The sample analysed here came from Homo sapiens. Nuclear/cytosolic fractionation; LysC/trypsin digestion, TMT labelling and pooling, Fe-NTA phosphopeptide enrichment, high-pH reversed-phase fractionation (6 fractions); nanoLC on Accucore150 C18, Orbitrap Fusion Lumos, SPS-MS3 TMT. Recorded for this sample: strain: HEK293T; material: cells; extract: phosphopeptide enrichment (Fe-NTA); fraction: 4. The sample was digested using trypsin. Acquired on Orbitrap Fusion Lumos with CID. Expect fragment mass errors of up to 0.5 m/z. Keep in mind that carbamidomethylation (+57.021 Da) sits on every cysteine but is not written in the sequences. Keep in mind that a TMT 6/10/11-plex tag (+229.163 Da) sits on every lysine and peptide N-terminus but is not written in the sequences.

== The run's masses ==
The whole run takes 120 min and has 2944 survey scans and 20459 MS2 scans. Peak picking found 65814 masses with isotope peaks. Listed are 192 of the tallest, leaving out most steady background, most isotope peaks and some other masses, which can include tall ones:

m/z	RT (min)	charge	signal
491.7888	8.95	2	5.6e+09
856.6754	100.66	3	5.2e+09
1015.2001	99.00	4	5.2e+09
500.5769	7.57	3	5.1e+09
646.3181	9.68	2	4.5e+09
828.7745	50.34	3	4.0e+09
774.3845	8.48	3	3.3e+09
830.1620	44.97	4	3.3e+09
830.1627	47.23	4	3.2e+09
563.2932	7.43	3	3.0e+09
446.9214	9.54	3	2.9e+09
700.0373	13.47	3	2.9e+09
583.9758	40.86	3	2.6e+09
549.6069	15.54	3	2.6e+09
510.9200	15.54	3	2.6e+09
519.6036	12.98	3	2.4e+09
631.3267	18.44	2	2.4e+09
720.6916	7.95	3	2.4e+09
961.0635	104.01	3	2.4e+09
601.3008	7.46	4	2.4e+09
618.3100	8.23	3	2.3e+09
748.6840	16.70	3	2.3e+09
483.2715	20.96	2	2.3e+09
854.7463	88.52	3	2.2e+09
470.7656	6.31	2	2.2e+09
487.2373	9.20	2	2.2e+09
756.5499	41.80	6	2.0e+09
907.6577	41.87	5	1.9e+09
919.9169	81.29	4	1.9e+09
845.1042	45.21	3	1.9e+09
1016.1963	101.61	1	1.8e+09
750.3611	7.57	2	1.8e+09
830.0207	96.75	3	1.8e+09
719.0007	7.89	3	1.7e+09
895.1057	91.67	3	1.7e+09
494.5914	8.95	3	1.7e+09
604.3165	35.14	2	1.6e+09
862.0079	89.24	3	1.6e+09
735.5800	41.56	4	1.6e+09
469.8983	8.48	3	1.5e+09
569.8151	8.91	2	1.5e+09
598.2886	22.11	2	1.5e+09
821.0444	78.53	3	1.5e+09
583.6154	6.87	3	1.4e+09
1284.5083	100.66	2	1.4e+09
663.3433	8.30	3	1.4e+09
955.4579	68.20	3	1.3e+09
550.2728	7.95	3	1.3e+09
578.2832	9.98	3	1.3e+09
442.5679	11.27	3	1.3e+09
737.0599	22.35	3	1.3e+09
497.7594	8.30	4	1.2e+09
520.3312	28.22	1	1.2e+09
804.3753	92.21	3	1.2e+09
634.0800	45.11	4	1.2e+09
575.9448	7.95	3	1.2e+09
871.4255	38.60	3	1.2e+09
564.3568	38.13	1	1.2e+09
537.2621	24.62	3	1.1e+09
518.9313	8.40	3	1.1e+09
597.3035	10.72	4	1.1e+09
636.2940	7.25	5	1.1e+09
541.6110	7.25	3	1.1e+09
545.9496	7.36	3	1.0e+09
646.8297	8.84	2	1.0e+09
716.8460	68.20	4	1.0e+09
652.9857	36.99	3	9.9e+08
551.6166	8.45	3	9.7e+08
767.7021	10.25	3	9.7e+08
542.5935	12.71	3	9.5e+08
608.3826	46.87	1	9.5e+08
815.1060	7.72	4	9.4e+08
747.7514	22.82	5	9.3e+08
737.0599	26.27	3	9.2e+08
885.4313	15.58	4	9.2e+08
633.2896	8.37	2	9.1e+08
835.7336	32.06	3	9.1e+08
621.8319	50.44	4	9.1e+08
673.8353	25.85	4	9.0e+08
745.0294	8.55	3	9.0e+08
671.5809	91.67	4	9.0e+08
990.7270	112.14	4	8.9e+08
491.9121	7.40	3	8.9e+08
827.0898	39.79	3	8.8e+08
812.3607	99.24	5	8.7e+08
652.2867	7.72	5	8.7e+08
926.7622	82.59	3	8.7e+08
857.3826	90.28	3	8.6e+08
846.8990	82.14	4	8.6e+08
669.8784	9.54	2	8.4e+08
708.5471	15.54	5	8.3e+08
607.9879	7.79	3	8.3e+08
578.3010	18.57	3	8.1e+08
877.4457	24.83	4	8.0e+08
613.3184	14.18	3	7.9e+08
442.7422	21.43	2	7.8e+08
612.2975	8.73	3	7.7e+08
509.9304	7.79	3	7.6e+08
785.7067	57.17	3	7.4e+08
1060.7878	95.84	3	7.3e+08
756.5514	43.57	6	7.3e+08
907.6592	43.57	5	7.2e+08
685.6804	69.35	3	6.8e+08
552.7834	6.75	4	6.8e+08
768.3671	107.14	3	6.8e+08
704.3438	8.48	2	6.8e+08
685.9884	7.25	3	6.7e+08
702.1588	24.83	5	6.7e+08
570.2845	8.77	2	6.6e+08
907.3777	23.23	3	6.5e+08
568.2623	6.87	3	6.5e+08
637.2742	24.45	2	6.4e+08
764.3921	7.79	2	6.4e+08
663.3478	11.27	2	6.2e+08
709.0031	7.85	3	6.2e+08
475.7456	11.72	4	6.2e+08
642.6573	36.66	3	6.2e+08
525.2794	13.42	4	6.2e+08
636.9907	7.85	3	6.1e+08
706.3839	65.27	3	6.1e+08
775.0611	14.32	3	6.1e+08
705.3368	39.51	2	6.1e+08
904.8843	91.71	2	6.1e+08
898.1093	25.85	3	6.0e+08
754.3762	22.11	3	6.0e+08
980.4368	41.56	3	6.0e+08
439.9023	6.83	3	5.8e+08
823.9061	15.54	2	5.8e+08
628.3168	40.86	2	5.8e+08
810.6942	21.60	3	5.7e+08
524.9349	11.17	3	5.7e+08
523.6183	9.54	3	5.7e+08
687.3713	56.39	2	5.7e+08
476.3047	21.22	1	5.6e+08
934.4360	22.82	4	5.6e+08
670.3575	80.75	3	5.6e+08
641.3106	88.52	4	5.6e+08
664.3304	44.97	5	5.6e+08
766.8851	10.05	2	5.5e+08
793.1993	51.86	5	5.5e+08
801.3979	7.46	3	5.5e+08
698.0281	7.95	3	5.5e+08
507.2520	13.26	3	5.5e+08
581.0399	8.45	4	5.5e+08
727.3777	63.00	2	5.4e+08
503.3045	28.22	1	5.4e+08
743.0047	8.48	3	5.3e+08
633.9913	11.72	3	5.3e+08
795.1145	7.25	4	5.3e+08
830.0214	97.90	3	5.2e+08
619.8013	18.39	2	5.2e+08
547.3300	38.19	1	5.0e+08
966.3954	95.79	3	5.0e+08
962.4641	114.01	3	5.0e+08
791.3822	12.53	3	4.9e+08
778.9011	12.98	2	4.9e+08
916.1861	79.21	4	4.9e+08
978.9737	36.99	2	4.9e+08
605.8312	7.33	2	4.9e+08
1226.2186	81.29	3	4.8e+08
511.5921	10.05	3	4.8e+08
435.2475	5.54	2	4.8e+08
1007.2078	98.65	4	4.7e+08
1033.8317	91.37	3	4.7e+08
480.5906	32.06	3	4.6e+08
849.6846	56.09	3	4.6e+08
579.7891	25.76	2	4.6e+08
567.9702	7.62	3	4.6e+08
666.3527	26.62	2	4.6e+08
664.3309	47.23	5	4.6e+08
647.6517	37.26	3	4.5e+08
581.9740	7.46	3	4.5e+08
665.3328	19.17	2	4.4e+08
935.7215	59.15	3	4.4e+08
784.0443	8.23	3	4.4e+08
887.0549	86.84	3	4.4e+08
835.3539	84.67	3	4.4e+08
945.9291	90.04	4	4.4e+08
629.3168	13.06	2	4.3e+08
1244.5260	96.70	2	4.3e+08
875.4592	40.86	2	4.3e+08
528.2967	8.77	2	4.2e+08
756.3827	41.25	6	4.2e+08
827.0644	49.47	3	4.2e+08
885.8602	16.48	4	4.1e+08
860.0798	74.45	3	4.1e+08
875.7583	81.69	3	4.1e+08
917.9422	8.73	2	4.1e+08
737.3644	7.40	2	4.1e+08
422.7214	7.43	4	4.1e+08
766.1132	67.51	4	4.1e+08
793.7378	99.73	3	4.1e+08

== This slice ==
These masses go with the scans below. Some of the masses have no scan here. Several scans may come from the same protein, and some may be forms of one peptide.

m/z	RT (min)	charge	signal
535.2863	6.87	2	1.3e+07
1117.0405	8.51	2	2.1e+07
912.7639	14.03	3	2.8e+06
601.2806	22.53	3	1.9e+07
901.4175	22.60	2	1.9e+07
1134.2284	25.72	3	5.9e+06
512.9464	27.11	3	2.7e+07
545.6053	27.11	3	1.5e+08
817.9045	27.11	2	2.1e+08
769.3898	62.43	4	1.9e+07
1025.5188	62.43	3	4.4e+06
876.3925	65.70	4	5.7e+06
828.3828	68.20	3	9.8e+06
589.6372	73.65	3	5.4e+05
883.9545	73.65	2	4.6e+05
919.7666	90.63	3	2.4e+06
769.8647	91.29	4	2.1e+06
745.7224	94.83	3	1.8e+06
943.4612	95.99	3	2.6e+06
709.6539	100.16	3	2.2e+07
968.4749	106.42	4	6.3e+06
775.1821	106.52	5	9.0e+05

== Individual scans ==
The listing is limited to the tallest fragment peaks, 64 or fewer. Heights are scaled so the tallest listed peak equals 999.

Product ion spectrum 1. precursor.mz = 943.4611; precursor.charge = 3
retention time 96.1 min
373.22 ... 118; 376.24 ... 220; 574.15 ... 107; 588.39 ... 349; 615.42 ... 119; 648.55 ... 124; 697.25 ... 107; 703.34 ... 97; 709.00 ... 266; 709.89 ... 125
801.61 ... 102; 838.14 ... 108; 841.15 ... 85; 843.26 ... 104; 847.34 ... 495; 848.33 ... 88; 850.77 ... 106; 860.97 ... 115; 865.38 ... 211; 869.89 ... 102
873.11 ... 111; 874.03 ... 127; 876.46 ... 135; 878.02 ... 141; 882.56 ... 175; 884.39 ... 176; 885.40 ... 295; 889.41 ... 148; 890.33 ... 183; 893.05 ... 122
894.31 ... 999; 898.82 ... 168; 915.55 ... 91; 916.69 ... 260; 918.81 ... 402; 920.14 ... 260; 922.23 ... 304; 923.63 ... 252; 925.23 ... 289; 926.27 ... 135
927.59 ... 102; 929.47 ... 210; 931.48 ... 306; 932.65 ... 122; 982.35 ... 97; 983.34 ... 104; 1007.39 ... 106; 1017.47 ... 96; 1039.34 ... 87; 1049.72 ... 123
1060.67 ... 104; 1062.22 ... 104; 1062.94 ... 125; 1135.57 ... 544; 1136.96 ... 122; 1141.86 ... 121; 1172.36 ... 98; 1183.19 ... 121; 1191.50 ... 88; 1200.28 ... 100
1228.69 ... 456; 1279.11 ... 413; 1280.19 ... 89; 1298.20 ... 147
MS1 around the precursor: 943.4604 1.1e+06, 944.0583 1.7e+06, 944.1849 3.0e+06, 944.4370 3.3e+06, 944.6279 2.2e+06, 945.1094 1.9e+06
Best candidate: ALLS[Phospho]TPN[Deamidated]GAPEGTTTEISYEITPR
Confidence in the match: 70%
Competing matches: none of these, 30%
Explained peaks: y3 373.22, y5 615.42, y15^2+ 847.34, y7 865.38, b7 1007.39, b9 1135.57, b20^2+ 1172.36, b21^2+ 1228.69, b22^2+ 1279.11

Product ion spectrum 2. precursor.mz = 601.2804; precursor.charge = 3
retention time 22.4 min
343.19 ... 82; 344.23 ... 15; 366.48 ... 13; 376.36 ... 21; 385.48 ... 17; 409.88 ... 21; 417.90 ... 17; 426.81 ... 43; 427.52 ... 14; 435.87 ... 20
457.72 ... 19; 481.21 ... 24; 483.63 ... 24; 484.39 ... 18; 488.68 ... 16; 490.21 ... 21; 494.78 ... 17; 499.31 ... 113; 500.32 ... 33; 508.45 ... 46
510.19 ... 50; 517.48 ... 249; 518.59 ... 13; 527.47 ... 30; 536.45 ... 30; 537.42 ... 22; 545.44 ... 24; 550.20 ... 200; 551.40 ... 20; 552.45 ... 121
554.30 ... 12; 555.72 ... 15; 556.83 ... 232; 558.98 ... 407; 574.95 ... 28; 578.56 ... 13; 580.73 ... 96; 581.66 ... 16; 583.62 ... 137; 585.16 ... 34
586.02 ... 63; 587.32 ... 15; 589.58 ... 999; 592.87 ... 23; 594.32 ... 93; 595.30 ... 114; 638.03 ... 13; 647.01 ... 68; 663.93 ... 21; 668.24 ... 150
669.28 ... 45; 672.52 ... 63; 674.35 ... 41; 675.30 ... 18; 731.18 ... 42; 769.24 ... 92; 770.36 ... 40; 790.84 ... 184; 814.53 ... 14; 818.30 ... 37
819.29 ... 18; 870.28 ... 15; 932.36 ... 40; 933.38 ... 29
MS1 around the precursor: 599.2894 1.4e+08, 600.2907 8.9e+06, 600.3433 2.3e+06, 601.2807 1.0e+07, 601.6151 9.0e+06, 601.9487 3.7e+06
Best candidate: MELAGSNTTASS[Phospho]PAR
Confidence in the match: 85%
Competing matches: none of these, 15%
Explained peaks: y3 343.19, b2 490.21, y5-H3PO4 499.31, y5-H3PO4 iso1 500.32, y4 510.19, b8^2+ 517.48, b9-H2O^2+ 558.98, b10-H2O^2+ 594.32, prec-H2O^3+ 595.30, y6 668.24, y6 iso1 669.28, y14-H3PO4^2+ 672.52, b4 674.35, b4 iso1 675.30, y7 769.24, y7 iso1 770.36, b7 932.36, b7 iso1 933.38

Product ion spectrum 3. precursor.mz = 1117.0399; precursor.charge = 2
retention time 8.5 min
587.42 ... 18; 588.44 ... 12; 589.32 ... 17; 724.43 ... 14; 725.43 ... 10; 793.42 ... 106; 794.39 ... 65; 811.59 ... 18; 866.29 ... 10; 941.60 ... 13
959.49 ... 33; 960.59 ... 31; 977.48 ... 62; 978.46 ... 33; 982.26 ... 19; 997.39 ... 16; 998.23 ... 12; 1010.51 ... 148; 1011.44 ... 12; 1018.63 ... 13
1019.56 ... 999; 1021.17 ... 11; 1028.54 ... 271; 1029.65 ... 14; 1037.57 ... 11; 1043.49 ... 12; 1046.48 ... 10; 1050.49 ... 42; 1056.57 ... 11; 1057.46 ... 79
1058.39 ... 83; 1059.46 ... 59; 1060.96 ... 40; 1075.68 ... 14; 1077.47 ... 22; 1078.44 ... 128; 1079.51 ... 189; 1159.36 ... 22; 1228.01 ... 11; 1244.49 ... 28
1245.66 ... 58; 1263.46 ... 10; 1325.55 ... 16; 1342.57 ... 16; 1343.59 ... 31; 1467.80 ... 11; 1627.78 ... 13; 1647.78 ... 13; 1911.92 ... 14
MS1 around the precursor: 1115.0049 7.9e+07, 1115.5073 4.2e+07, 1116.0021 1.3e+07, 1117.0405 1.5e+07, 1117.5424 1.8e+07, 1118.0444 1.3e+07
Best candidate: KHS[Phospho]PSPPPPT[Phospho]PTESR
Confidence in the match: 80%
Competing matches: KHS[Phospho]PS[Phospho]PPPPTPTESR, 10%; KHSPS[Phospho]PPPPT[Phospho]PTESR, 5%
Localization is not certain.
Explained peaks (best match): y5 589.32, b3-H3PO4 793.42, b3-H3PO4 iso1 794.39, b5-H3PO4 977.48, b5-H3PO4 iso1 978.46, b5-H2O 1057.46, b5-NH3 1058.39, b5-NH3 iso1 1059.46, y12-H3PO4 1244.49, y11 1245.66

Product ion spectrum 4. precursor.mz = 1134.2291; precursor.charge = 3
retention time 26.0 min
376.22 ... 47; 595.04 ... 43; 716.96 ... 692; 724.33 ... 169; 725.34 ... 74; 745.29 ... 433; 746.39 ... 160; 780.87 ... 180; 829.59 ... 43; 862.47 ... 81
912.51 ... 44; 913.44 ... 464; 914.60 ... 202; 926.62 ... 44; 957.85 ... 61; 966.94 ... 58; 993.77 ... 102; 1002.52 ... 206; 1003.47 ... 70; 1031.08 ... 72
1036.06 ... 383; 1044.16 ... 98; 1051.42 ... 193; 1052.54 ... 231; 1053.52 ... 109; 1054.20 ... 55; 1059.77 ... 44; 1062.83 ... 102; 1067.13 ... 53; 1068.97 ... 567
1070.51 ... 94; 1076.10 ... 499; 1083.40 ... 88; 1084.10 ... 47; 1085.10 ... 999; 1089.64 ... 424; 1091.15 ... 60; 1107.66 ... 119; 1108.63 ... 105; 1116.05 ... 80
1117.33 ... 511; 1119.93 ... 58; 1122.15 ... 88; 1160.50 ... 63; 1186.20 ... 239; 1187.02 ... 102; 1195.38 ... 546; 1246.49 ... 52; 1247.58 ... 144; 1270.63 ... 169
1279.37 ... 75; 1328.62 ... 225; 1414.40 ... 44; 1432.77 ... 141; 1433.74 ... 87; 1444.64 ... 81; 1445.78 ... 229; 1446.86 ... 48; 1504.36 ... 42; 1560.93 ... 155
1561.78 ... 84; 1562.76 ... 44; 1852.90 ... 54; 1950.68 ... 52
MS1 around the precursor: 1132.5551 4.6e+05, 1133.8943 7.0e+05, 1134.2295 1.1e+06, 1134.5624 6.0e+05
Best candidate: TEIKEEEDQPSTSATQSS[Phospho]PAPGQSK isolated at M+1
Confidence in the match: 90%
Competing matches: n/a
Explained peaks: y1 376.22, b6^2+ 595.04, b8^2+ 716.96, y5 745.29, y5 iso1 746.39, b9^2+ 780.87, b10^2+ 829.59, b4-H2O 912.51, y7 913.44, y7 iso1 914.60, b13^2+ 966.94, b14-H2O^2+ 993.77, b14^2+ 1002.52, b15-H2O^2+ 1044.16, b5 1059.77, b16^2+ 1117.33, y20-H3PO4^2+ 1122.15, b17^2+ 1160.50, b18-H3PO4^2+ 1195.38, b20-H3PO4^2+ 1279.37, b20^2+ 1328.62, y22^2+ 1414.40, b8 1432.77, b8 iso1 1433.74, b9 1560.93, b9 iso1 1561.78

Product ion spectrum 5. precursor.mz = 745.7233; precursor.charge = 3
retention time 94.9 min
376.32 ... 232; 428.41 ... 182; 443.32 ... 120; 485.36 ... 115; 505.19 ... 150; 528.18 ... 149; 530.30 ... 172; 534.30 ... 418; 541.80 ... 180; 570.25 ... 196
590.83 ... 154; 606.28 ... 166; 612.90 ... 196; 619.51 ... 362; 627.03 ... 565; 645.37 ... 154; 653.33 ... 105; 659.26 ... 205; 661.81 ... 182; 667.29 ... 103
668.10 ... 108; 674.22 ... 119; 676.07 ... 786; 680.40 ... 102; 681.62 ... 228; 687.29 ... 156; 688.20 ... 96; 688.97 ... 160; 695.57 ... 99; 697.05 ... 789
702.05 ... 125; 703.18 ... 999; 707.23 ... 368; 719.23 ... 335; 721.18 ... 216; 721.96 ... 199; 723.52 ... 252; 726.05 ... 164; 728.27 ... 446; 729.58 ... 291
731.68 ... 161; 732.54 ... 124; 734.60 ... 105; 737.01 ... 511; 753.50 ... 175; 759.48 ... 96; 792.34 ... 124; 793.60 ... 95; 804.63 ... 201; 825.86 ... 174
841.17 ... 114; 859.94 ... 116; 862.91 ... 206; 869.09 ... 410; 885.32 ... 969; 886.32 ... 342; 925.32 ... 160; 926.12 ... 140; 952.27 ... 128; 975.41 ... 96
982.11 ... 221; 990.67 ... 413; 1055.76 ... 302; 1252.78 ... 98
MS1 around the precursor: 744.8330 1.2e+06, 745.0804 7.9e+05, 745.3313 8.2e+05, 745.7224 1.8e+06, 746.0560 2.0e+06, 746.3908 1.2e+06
Best candidate: ASS[Phospho]RLENLGIPEEELLR
Confidence in the match: 50%
Competing matches: AS[Phospho]SRLENLGIPEEELLR, 45%
Localization is not certain.
Explained peaks (best match): b6-H3PO4^2+ 428.41, y7^2+ 443.32, b7-H3PO4^2+ 485.36, y9^2+ 528.18, y4 530.30, b7^2+ 534.30, b8-H3PO4^2+ 541.80, b9-H3PO4^2+ 570.25, b8^2+ 590.83, b9^2+ 619.51, b10-H3PO4^2+ 627.03, y5 659.26, b10^2+ 676.07, b13-H3PO4^2+ 804.63, y14^2+ 841.17, b14-H3PO4^2+ 869.09, y7 885.32, y7 iso1 886.32, b15-H3PO4^2+ or a6 925.32, b16-H3PO4^2+ 982.11

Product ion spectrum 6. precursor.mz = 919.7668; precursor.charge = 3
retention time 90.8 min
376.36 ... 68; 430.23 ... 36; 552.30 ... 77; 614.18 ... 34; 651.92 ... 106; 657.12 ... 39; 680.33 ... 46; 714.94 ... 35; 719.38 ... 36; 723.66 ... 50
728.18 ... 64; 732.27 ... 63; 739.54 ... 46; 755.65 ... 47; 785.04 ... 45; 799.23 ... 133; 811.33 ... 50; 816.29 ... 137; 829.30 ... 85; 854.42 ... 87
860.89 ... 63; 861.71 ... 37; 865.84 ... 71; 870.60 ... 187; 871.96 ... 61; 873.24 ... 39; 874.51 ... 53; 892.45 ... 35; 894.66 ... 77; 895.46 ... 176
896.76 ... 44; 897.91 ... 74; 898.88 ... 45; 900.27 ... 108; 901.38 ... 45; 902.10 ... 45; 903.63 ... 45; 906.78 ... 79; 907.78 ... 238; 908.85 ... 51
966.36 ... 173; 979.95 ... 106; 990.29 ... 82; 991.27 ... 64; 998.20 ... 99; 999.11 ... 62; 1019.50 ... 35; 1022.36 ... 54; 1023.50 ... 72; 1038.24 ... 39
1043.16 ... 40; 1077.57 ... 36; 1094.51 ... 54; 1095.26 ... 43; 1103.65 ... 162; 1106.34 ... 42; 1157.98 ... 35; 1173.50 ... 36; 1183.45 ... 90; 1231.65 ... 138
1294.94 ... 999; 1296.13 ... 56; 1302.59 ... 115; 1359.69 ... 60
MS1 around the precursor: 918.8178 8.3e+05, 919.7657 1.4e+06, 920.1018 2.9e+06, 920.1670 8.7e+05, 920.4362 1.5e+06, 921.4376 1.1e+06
Best candidate: ELFIEEIQAGSQGQAGASDS[Phospho]PSAR
Confidence in the match: 90%
Competing matches: n/a
Explained peaks: y4 430.23, y6-H3PO4 614.18, b9^2+ 651.92, y16-H3PO4^2+ 714.94, y15^2+ 728.18, b4 732.27, y7 799.23, b13^2+ 816.29, y9-H3PO4 829.30, y10-H3PO4 or y19-H3PO4^2+ 900.27, b17^2+ 979.95, b6 990.29, b6 iso1 991.27, y10 998.20, y10 iso1 999.11, b18^2+ 1023.50, y22-H3PO4^2+ 1094.51, b7 1103.65, y12 1183.45, b8 1231.65, b9 1302.59, b10 1359.69

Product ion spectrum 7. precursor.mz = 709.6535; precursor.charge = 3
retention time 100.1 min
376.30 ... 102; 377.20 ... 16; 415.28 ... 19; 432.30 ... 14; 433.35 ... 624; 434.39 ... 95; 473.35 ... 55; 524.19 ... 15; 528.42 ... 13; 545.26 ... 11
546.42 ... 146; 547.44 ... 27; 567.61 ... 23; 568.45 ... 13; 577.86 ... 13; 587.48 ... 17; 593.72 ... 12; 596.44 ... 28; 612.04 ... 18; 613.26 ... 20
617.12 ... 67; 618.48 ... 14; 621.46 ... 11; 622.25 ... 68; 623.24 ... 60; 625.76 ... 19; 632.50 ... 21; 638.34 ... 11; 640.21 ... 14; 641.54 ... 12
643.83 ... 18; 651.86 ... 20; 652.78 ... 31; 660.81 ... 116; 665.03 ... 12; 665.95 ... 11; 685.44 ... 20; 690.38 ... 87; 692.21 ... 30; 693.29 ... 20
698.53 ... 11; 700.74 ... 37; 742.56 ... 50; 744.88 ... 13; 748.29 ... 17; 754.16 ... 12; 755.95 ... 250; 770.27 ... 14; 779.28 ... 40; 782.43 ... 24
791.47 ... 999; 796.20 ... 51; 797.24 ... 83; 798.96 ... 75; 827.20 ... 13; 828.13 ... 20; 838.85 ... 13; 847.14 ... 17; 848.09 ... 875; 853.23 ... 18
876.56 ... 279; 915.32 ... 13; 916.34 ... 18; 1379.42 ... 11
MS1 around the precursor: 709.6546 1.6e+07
Best candidate: DMS[Phospho]PLS[Phospho]ETEMALGK
Confidence in the match: 70%
Competing matches: DMS[Phospho]PLSET[Phospho]EMALGK, 15%; DMSPLS[Phospho]ET[Phospho]EMALGK, 10%
Localization is not certain.
Explained peaks (best match): y1 376.30, y1 iso1 377.20, y2 433.35, y2 iso1 434.39, y3 546.42, y3 iso1 547.44, y10-H2O^2+ 685.44, b9^2+ 690.38, b11-H3PO4^2+ 742.56, b10^2+ 755.95, b11-H2O^2+ 782.43, b11^2+ 791.47, b12-H3PO4^2+ 798.96, b12^2+ 848.09, b13^2+ 876.56

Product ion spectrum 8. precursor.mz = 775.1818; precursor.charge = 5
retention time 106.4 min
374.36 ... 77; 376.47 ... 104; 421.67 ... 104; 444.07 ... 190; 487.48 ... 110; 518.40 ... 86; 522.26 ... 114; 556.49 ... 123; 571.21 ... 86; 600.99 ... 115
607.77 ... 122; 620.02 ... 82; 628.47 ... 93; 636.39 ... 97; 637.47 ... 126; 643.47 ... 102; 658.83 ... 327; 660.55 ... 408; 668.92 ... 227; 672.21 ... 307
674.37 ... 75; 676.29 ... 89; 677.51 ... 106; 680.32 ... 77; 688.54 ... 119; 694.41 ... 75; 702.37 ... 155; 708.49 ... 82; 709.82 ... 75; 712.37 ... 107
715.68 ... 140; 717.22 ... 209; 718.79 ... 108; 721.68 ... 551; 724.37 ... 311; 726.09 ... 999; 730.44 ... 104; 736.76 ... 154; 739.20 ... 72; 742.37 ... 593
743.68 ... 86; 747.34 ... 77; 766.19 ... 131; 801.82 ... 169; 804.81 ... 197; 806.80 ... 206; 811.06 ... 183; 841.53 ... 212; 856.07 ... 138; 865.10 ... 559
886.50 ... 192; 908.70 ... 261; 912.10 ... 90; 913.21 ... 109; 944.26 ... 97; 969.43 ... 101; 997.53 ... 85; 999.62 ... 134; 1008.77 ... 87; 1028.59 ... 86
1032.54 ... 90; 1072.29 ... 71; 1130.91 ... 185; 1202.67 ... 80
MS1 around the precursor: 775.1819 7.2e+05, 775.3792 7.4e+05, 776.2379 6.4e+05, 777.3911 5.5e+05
Best candidate: QVVSVVQDEEVGLPFEASPES[Phospho]PPPASPDGVTEIR isolated at M+1
Confidence in the match: 45%
Competing matches: QVVSVVQDEEVGLPFEASPESPPPAS[Phospho]PDGVTEIR isolated at M+1, 40%; QVVSVVQDEEVGLPFEAS[Phospho]PESPPPASPDGVTEIR isolated at M+1, 10%
Localization is not certain.
Explained peaks (best match): y9^2+ 487.48, y4 518.40, b3 556.49, y12^2+ 620.02, b4 643.47, y6 674.37, b11^2+ 721.68, b5-H2O 724.37, b5 742.37, b6 841.53, y16^2+ 865.10, y8 886.50, y17^2+ 908.70, y18^2+ 944.26, b7 969.43, y19^2+ 1008.77, b17^2+ 1028.59, b18^2+ 1072.29, y21^2+ 1130.91

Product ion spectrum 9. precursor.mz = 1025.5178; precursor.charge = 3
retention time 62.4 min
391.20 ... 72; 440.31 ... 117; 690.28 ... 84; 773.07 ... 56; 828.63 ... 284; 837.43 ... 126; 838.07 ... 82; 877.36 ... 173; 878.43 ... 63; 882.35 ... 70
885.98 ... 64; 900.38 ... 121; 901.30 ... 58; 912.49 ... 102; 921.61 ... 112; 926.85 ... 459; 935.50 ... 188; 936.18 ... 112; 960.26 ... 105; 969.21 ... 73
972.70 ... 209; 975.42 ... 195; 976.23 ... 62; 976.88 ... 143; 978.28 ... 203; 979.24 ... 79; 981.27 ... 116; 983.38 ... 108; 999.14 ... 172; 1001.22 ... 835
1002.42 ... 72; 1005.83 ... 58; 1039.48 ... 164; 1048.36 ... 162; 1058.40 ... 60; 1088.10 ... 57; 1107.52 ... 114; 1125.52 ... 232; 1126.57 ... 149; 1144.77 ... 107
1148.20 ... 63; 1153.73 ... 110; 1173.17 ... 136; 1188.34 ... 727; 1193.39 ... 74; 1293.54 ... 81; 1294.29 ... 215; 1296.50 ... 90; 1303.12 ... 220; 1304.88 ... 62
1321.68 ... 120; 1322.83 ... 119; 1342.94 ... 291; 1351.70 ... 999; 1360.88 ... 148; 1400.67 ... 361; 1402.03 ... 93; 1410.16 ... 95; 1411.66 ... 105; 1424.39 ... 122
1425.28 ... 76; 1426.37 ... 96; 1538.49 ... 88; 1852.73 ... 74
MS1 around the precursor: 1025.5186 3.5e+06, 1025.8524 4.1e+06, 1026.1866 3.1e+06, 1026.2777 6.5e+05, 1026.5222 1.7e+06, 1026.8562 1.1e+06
Best candidate: RVS[Phospho]EVEEEKEPVPQPLPSDDTR
Confidence in the match: 90%
Competing matches: n/a
Explained peaks: y3 391.20, y6 690.28, b10-H3PO4^2+ 828.63, b10^2+ or b11-H3PO4^2+ 877.36, y8-H2O 882.35, y8 900.38, y8 iso1 901.30, b12-H3PO4^2+ 926.85, y15^2+ 969.21, b12^2+ or b13-H3PO4^2+ 975.42, b14-H3PO4^2+ 1039.48, y10-H2O 1107.52, y10 1125.52, y10 iso1 1126.57, y21-H3PO4^2+ 1296.50, y12 1321.68, y12 iso1 1322.83, b19^2+ 1342.94, b20-H3PO4^2+ 1351.70, b20^2+ 1400.67, b21-H3PO4^2+ 1402.03

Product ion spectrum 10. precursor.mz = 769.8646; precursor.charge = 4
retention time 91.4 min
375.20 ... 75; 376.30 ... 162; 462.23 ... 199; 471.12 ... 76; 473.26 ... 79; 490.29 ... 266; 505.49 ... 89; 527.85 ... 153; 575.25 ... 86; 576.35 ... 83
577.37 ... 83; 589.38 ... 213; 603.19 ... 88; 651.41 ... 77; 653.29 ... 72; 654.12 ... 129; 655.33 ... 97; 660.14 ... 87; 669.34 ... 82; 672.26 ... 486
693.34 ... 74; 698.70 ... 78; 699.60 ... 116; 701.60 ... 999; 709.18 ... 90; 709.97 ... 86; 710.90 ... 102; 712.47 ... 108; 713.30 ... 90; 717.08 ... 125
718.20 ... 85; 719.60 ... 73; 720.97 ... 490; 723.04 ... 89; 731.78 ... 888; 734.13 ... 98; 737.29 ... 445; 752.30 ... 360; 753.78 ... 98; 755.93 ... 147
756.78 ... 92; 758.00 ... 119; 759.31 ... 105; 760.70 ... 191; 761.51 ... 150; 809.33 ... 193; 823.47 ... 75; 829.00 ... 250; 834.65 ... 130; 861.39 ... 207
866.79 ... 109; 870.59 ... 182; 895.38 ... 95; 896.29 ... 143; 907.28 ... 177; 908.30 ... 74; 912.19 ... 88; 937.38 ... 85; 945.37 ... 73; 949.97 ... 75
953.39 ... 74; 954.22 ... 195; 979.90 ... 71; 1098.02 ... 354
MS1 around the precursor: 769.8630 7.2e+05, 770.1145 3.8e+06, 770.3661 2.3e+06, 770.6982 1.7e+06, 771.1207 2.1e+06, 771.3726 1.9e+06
Best candidate: SPS[Phospho]PVANTDASVNQDIAYYQALSAER
Confidence in the match: 40%
Competing matches: S[Phospho]PSPVANTDASVNQDIAYYQALSAER, 15%; none of these, 45%
Localization is not certain.
Explained peaks (best match): y3 375.20, y4 462.23, y5 575.25, b5-H2O 759.31, y8 937.38, b7-NH3 945.37, y17^2+ 949.97, b16^2+ 953.39, b17-H2O^2+ 979.90

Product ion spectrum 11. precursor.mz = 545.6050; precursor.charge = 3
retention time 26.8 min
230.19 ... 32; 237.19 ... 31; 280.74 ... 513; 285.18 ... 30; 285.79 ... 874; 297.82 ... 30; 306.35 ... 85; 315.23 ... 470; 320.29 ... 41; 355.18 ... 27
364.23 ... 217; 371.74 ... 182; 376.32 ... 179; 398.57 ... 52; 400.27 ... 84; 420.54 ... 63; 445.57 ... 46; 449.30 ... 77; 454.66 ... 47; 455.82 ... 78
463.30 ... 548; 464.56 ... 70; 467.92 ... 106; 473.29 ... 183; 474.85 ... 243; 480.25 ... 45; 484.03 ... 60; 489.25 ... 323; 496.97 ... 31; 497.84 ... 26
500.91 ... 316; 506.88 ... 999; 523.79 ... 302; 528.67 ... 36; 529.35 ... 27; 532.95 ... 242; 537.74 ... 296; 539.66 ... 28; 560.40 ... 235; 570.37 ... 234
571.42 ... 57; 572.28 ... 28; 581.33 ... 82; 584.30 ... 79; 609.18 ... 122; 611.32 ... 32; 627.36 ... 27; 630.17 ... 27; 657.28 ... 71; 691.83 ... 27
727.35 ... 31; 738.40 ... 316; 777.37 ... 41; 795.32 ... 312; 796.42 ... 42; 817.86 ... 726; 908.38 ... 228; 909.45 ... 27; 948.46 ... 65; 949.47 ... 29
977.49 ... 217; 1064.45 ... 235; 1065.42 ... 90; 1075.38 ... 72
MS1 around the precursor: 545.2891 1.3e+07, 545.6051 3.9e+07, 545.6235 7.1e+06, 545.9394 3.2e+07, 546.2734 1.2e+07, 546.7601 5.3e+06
Best candidate: YSEEGLS[Phospho]PSK
Confidence in the match: 85%
Competing matches: none of these, 15%
Explained peaks: y3^2+ 280.74, y4-H3PO4^2+ 315.23, y4^2+ 364.23, y5-H3PO4^2+ 371.74, y1 376.32, y6-H3PO4^2+ 400.27, y6^2+ 449.30, y2 463.30, b2 480.25, b7-H3PO4^2+ 489.25, b8-H3PO4^2+ 537.74, y3 560.40, a3 or b9-H3PO4^2+ 581.33, b3 609.18, y4 727.35, b4 738.40, b5-H2O 777.37, b5 795.32, b5 iso1 796.42, b6 908.38, b6 iso1 909.45, b7-H3PO4 977.49, b7 1075.38

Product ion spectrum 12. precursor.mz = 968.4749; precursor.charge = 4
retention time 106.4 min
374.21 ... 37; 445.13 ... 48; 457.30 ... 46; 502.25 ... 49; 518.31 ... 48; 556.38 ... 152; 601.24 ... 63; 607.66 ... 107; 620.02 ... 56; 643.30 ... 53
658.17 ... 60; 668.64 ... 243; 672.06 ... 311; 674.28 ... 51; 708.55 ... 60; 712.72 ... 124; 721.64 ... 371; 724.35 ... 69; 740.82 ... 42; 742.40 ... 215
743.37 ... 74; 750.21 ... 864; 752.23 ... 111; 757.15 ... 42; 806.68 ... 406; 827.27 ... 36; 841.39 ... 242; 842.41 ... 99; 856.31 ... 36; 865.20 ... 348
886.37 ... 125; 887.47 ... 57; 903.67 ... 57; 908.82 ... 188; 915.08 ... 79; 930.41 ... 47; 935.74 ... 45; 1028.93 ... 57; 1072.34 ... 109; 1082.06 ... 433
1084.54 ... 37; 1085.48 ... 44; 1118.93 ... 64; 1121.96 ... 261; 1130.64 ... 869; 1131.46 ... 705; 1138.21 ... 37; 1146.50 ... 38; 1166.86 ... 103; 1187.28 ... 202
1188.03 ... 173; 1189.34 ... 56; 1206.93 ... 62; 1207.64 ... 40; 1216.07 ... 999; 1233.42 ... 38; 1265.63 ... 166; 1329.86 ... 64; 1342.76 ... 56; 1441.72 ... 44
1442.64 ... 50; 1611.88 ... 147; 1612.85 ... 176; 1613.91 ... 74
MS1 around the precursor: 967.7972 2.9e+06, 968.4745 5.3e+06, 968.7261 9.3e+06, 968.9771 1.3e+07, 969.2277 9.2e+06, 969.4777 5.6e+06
Best candidate: QVVSVVQDEEVGLPFEASPESPPPAS[Phospho]PDGVTEIR
Confidence in the match: 55%
Competing matches: QVVSVVQDEEVGLPFEASPES[Phospho]PPPASPDGVTEIR, 35%; QVVSVVQDEEVGLPFEAS[Phospho]PESPPPASPDGVTEIR, 5%
Localization is not certain.
Explained peaks (best match): b2 457.30, y4 518.31, b3 556.38, b4 643.30, b10^2+ 672.06, y6 674.28, b11^2+ 721.64, b5-H2O 724.35, b5 742.40, b5 iso1 743.37, y14^2+ 752.23, b13^2+ 806.68, b6 841.39, b6 iso1 842.41, y16^2+ 865.20, y8 886.37, y8 iso1 887.47, y17^2+ 908.82, b18^2+ 1072.34, y20^2+ 1082.06, b8 1084.54, y21-NH3^2+ or y21-H2O^2+ 1121.96, y21^2+ 1130.64, y22-H3PO4^2+ 1138.21, y23-H3PO4^2+ 1166.86, y22^2+ 1187.28, y25^2+ 1329.86, b10 1342.76, b11 1441.72, y27-H2O^2+ 1442.64, b13 1611.88, b13 iso1 1612.85

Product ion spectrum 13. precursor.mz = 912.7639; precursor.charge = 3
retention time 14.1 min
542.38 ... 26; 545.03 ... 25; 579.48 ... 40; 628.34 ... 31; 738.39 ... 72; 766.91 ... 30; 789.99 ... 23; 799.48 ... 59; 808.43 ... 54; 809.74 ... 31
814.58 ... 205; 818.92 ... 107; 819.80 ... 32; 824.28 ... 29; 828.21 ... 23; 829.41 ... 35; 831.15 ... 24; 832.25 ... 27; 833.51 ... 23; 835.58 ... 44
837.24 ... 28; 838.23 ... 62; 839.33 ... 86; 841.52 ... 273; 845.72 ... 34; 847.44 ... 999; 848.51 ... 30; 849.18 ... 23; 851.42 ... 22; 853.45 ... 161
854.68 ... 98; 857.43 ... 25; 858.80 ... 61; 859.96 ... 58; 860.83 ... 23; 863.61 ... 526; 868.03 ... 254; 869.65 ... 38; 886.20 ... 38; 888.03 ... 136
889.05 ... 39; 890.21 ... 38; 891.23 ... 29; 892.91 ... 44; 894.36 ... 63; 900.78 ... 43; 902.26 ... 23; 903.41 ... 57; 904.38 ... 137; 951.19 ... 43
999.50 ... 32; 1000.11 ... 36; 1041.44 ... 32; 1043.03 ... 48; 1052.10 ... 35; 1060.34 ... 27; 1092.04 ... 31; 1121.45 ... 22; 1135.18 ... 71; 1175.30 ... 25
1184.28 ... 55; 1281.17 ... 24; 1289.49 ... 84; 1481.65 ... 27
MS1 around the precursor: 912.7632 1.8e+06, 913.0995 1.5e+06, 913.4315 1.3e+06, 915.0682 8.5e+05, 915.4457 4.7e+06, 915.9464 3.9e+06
Best candidate: SPQPVPS[Phospho]PRPQSQPPHSS[Phospho]PSPR
Confidence in the match: 50%
Competing matches: SPQPVPS[Phospho]PRPQSQPPHSSPS[Phospho]PR, 30%; SPQPVPS[Phospho]PRPQSQPPHS[Phospho]SPSPR, 10%
Localization is not certain.
Explained peaks (best match): b3 542.38, b5 738.39, b13-H3PO4^2+ 799.48, y15-H3PO4^2+ 818.92, y7-H2O 829.41, b6 835.58, b13-H2O^2+ 839.33, y7 847.44, y15^2+ 868.03, b14-H2O^2+ 888.03, b7-H3PO4 904.38, y17^2+ 1000.11, y9 1041.44, b18-H3PO4^2+ 1092.04, b20-H3PO4^2+ 1184.28, y13 1481.65

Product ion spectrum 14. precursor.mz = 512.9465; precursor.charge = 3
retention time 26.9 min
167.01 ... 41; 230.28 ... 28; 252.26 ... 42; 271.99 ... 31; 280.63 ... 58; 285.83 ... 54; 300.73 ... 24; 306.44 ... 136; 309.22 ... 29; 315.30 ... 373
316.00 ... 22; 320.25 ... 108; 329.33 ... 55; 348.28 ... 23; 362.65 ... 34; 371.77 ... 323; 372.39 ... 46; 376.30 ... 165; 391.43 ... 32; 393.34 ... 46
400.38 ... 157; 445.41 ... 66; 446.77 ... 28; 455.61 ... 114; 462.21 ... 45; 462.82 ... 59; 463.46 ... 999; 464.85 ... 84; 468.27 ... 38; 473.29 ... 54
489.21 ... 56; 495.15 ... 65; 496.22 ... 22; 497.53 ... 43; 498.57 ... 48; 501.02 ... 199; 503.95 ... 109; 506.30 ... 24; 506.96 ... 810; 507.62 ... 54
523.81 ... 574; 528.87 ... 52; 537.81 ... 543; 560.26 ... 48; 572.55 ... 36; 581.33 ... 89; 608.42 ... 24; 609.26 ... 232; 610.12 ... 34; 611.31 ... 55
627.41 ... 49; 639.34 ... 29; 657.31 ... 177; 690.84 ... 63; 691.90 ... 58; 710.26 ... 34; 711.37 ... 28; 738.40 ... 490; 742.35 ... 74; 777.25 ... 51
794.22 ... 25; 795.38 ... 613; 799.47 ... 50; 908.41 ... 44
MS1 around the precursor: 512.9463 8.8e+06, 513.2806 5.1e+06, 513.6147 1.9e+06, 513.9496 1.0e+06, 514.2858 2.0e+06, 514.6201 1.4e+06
Against scan 11, the neutral mass is about 97.98 Da lighter. Recurring here: that scan's b3, b4, b5, b6, y1, y2 and y3. Moved by the same mass, divided by the ion's charge: scan 11's y4^2+ to 315.30, y6^2+ to 400.38.
Best candidate: YSEEGLS[Dehydrated]PSK
Confidence in the match: 90%
Competing matches: n/a
Explained peaks: y4^2+ 315.30, y5^2+ 371.77, y1 376.30, b1 393.34, y6^2+ 400.38, y2 463.46, y7^2+ 464.85, prec-H2O^3+ 506.96, b8^2+ 537.81, y3 560.26, a3 or b9^2+ 581.33, b3 609.26, b3 iso1 610.12, b4 738.40, y5 742.35, b5 795.38, y6 799.47, b6 908.41

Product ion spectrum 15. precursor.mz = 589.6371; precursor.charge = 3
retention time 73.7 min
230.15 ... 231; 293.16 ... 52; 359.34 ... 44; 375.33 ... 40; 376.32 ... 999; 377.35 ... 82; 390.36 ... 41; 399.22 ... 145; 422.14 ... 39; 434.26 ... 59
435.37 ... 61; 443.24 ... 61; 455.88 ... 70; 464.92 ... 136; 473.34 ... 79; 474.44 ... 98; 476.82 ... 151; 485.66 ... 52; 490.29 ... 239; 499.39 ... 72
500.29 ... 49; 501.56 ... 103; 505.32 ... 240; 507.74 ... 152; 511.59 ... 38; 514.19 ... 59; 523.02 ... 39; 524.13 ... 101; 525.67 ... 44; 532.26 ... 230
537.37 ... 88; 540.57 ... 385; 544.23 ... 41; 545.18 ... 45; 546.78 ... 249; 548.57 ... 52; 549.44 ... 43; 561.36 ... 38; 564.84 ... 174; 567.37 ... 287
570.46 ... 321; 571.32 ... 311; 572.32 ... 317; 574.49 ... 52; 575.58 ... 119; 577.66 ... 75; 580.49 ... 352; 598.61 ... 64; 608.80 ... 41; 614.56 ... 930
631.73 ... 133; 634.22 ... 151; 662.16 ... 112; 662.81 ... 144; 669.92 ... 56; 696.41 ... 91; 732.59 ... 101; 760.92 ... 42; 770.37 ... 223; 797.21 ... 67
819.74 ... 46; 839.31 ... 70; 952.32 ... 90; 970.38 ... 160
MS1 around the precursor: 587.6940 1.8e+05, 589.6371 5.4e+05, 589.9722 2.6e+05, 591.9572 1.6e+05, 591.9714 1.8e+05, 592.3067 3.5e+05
Best candidate: Y[Phospho]TPVSIYEEK
Confidence in the match: 90%
Competing matches: YT[Phospho]PVSIYEEK, 10%
Localization is not certain.
Explained peaks (best match): y1-NH3 359.34, y1 376.32, y1 iso1 377.35, y4^2+ 399.22, y5^2+ 455.88, b1 473.34, b6-H2O^2+ 476.82, y6-H2O^2+ 490.29, y6^2+ 499.39, y2 505.32, b7^2+ 567.37, b8^2+ 631.73, y3 634.22, b9^2+ 696.41, b4 770.37, b6 970.38

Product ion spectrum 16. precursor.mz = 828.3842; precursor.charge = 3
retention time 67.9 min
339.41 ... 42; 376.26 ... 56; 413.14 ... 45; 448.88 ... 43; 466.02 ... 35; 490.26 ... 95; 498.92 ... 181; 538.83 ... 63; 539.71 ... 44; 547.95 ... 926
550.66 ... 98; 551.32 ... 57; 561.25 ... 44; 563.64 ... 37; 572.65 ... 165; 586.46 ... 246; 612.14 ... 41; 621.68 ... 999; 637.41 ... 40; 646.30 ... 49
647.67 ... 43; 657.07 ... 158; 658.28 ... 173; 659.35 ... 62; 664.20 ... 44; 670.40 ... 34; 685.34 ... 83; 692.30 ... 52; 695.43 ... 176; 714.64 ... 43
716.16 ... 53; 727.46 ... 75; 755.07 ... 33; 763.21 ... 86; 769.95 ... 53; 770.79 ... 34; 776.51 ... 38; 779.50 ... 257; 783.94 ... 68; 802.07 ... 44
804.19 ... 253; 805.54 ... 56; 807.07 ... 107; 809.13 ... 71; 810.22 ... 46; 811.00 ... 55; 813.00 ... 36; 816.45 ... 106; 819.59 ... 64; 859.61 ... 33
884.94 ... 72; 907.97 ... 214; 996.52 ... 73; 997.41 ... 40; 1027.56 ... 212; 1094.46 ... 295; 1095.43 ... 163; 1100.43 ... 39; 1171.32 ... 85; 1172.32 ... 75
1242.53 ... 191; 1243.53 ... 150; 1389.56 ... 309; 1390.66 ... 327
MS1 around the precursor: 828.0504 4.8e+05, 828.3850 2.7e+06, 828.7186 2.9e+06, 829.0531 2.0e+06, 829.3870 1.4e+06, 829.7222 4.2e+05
Best candidate: AS[Phospho]PVTS[Phospho]PAAAFPTAS[Phospho]PANK
Confidence in the match: 80%
Competing matches: AS[Phospho]PVT[Phospho]SPAAAFPTAS[Phospho]PANK, 5%
Localization is not certain.
Explained peaks (best match): y1 376.26, y5^2+ 413.14, y2 490.26, y8-H3PO4^2+ 498.92, y8^2+ 547.95, b8^2+ 550.66, y3 561.25, b10-H3PO4^2+ or y9-H3PO4^2+ 572.65, b9^2+ 586.46, b10^2+ or y9^2+ 621.68, y10^2+ 657.07, y4 658.28, y4 iso1 659.35, b4 664.20, y11^2+ 692.30, b11^2+ 695.43, y13^2+ 776.51, y14-H3PO4^2+ 811.00, y8-H3PO4 996.52, y8 1094.46, y8 iso1 1095.43, b8 1100.43, b9 1171.32, b9 iso1 1172.32, b10 1242.53, b10 iso1 1243.53, b11 1389.56, b11 iso1 1390.66

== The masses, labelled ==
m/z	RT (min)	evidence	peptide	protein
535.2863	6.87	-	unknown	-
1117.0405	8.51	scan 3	KHS[Phospho]PSPPPPT[Phospho]PTESR (site uncertain)	SMARCC1
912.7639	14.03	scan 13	SPQPVPS[Phospho]PRPQSQPPHSS[Phospho]PSPR (site uncertain)	EP300
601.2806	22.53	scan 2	MELAGSNTTASS[Phospho]PAR	BAZ2A
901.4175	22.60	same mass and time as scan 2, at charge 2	MELAGSNTTASS[Phospho]PAR	BAZ2A
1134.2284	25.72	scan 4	TEIKEEEDQPSTSATQSS[Phospho]PAPGQSK isolated at M+1	EP300
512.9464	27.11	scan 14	YSEEGLS[Dehydrated]PSK	BAZ2A
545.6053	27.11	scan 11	YSEEGLS[Phospho]PSK	BAZ2A
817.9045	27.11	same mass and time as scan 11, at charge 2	YSEEGLS[Phospho]PSK	BAZ2A
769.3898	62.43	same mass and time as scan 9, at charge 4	RVS[Phospho]EVEEEKEPVPQPLPSDDTR	SART1
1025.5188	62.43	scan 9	RVS[Phospho]EVEEEKEPVPQPLPSDDTR	SART1
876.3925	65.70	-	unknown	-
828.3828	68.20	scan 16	AS[Phospho]PVTS[Phospho]PAAAFPTAS[Phospho]PANK (site uncertain)	BAZ2A
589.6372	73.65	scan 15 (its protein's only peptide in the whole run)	Y[Phospho]TPVSIYEEK (site uncertain)	KAT14 (rests on one peptide)
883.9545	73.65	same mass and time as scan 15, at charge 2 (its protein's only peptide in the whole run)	Y[Phospho]TPVSIYEEK (site uncertain)	KAT14 (rests on one peptide)
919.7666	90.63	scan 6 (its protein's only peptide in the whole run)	ELFIEEIQAGSQGQAGASDS[Phospho]PSAR	CUX1 (rests on one peptide)
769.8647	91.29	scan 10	SPS[Phospho]PVANTDASVNQDIAYYQALSAER (only a guess)	SYNE1, if the peptide is right
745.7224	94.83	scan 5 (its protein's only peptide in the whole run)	ASS[Phospho]RLENLGIPEEELLR (site uncertain)	DR1 (rests on one peptide)
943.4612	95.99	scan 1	ALLS[Phospho]TPN[Deamidated]GAPEGTTTEISYEITPR (uncertain)	BAZ2A, if the peptide is right
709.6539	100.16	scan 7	DMS[Phospho]PLS[Phospho]ETEMALGK (site uncertain)	MAP4
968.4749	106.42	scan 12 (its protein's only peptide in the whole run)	QVVSVVQDEEVGLPFEASPESPPPAS[Phospho]PDGVTEIR (site uncertain)	NIBAN2 (rests on one peptide)
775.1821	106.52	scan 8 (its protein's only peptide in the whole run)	QVVSVVQDEEVGLPFEASPES[Phospho]PPPASPDGVTEIR isolated at M+1 (site uncertain)	NIBAN2 (rests on one peptide)

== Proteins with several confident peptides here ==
- Scans 2, 11, 14 and 16: 3 peptides of Bromodomain adjacent to zinc finger domain protein 2A (BAZ2A, Q9UIF9). These scans cover residues 495-513, 1173-1187 and 1777-1786 of its 1905 residues. Scan 1 may belong here too.
- Scans 4 and 13: 2 peptides of Histone acetyltransferase p300 (EP300, Q09472). These scans cover residues 1021-1045 and 2309-2330 of its 2414 residues.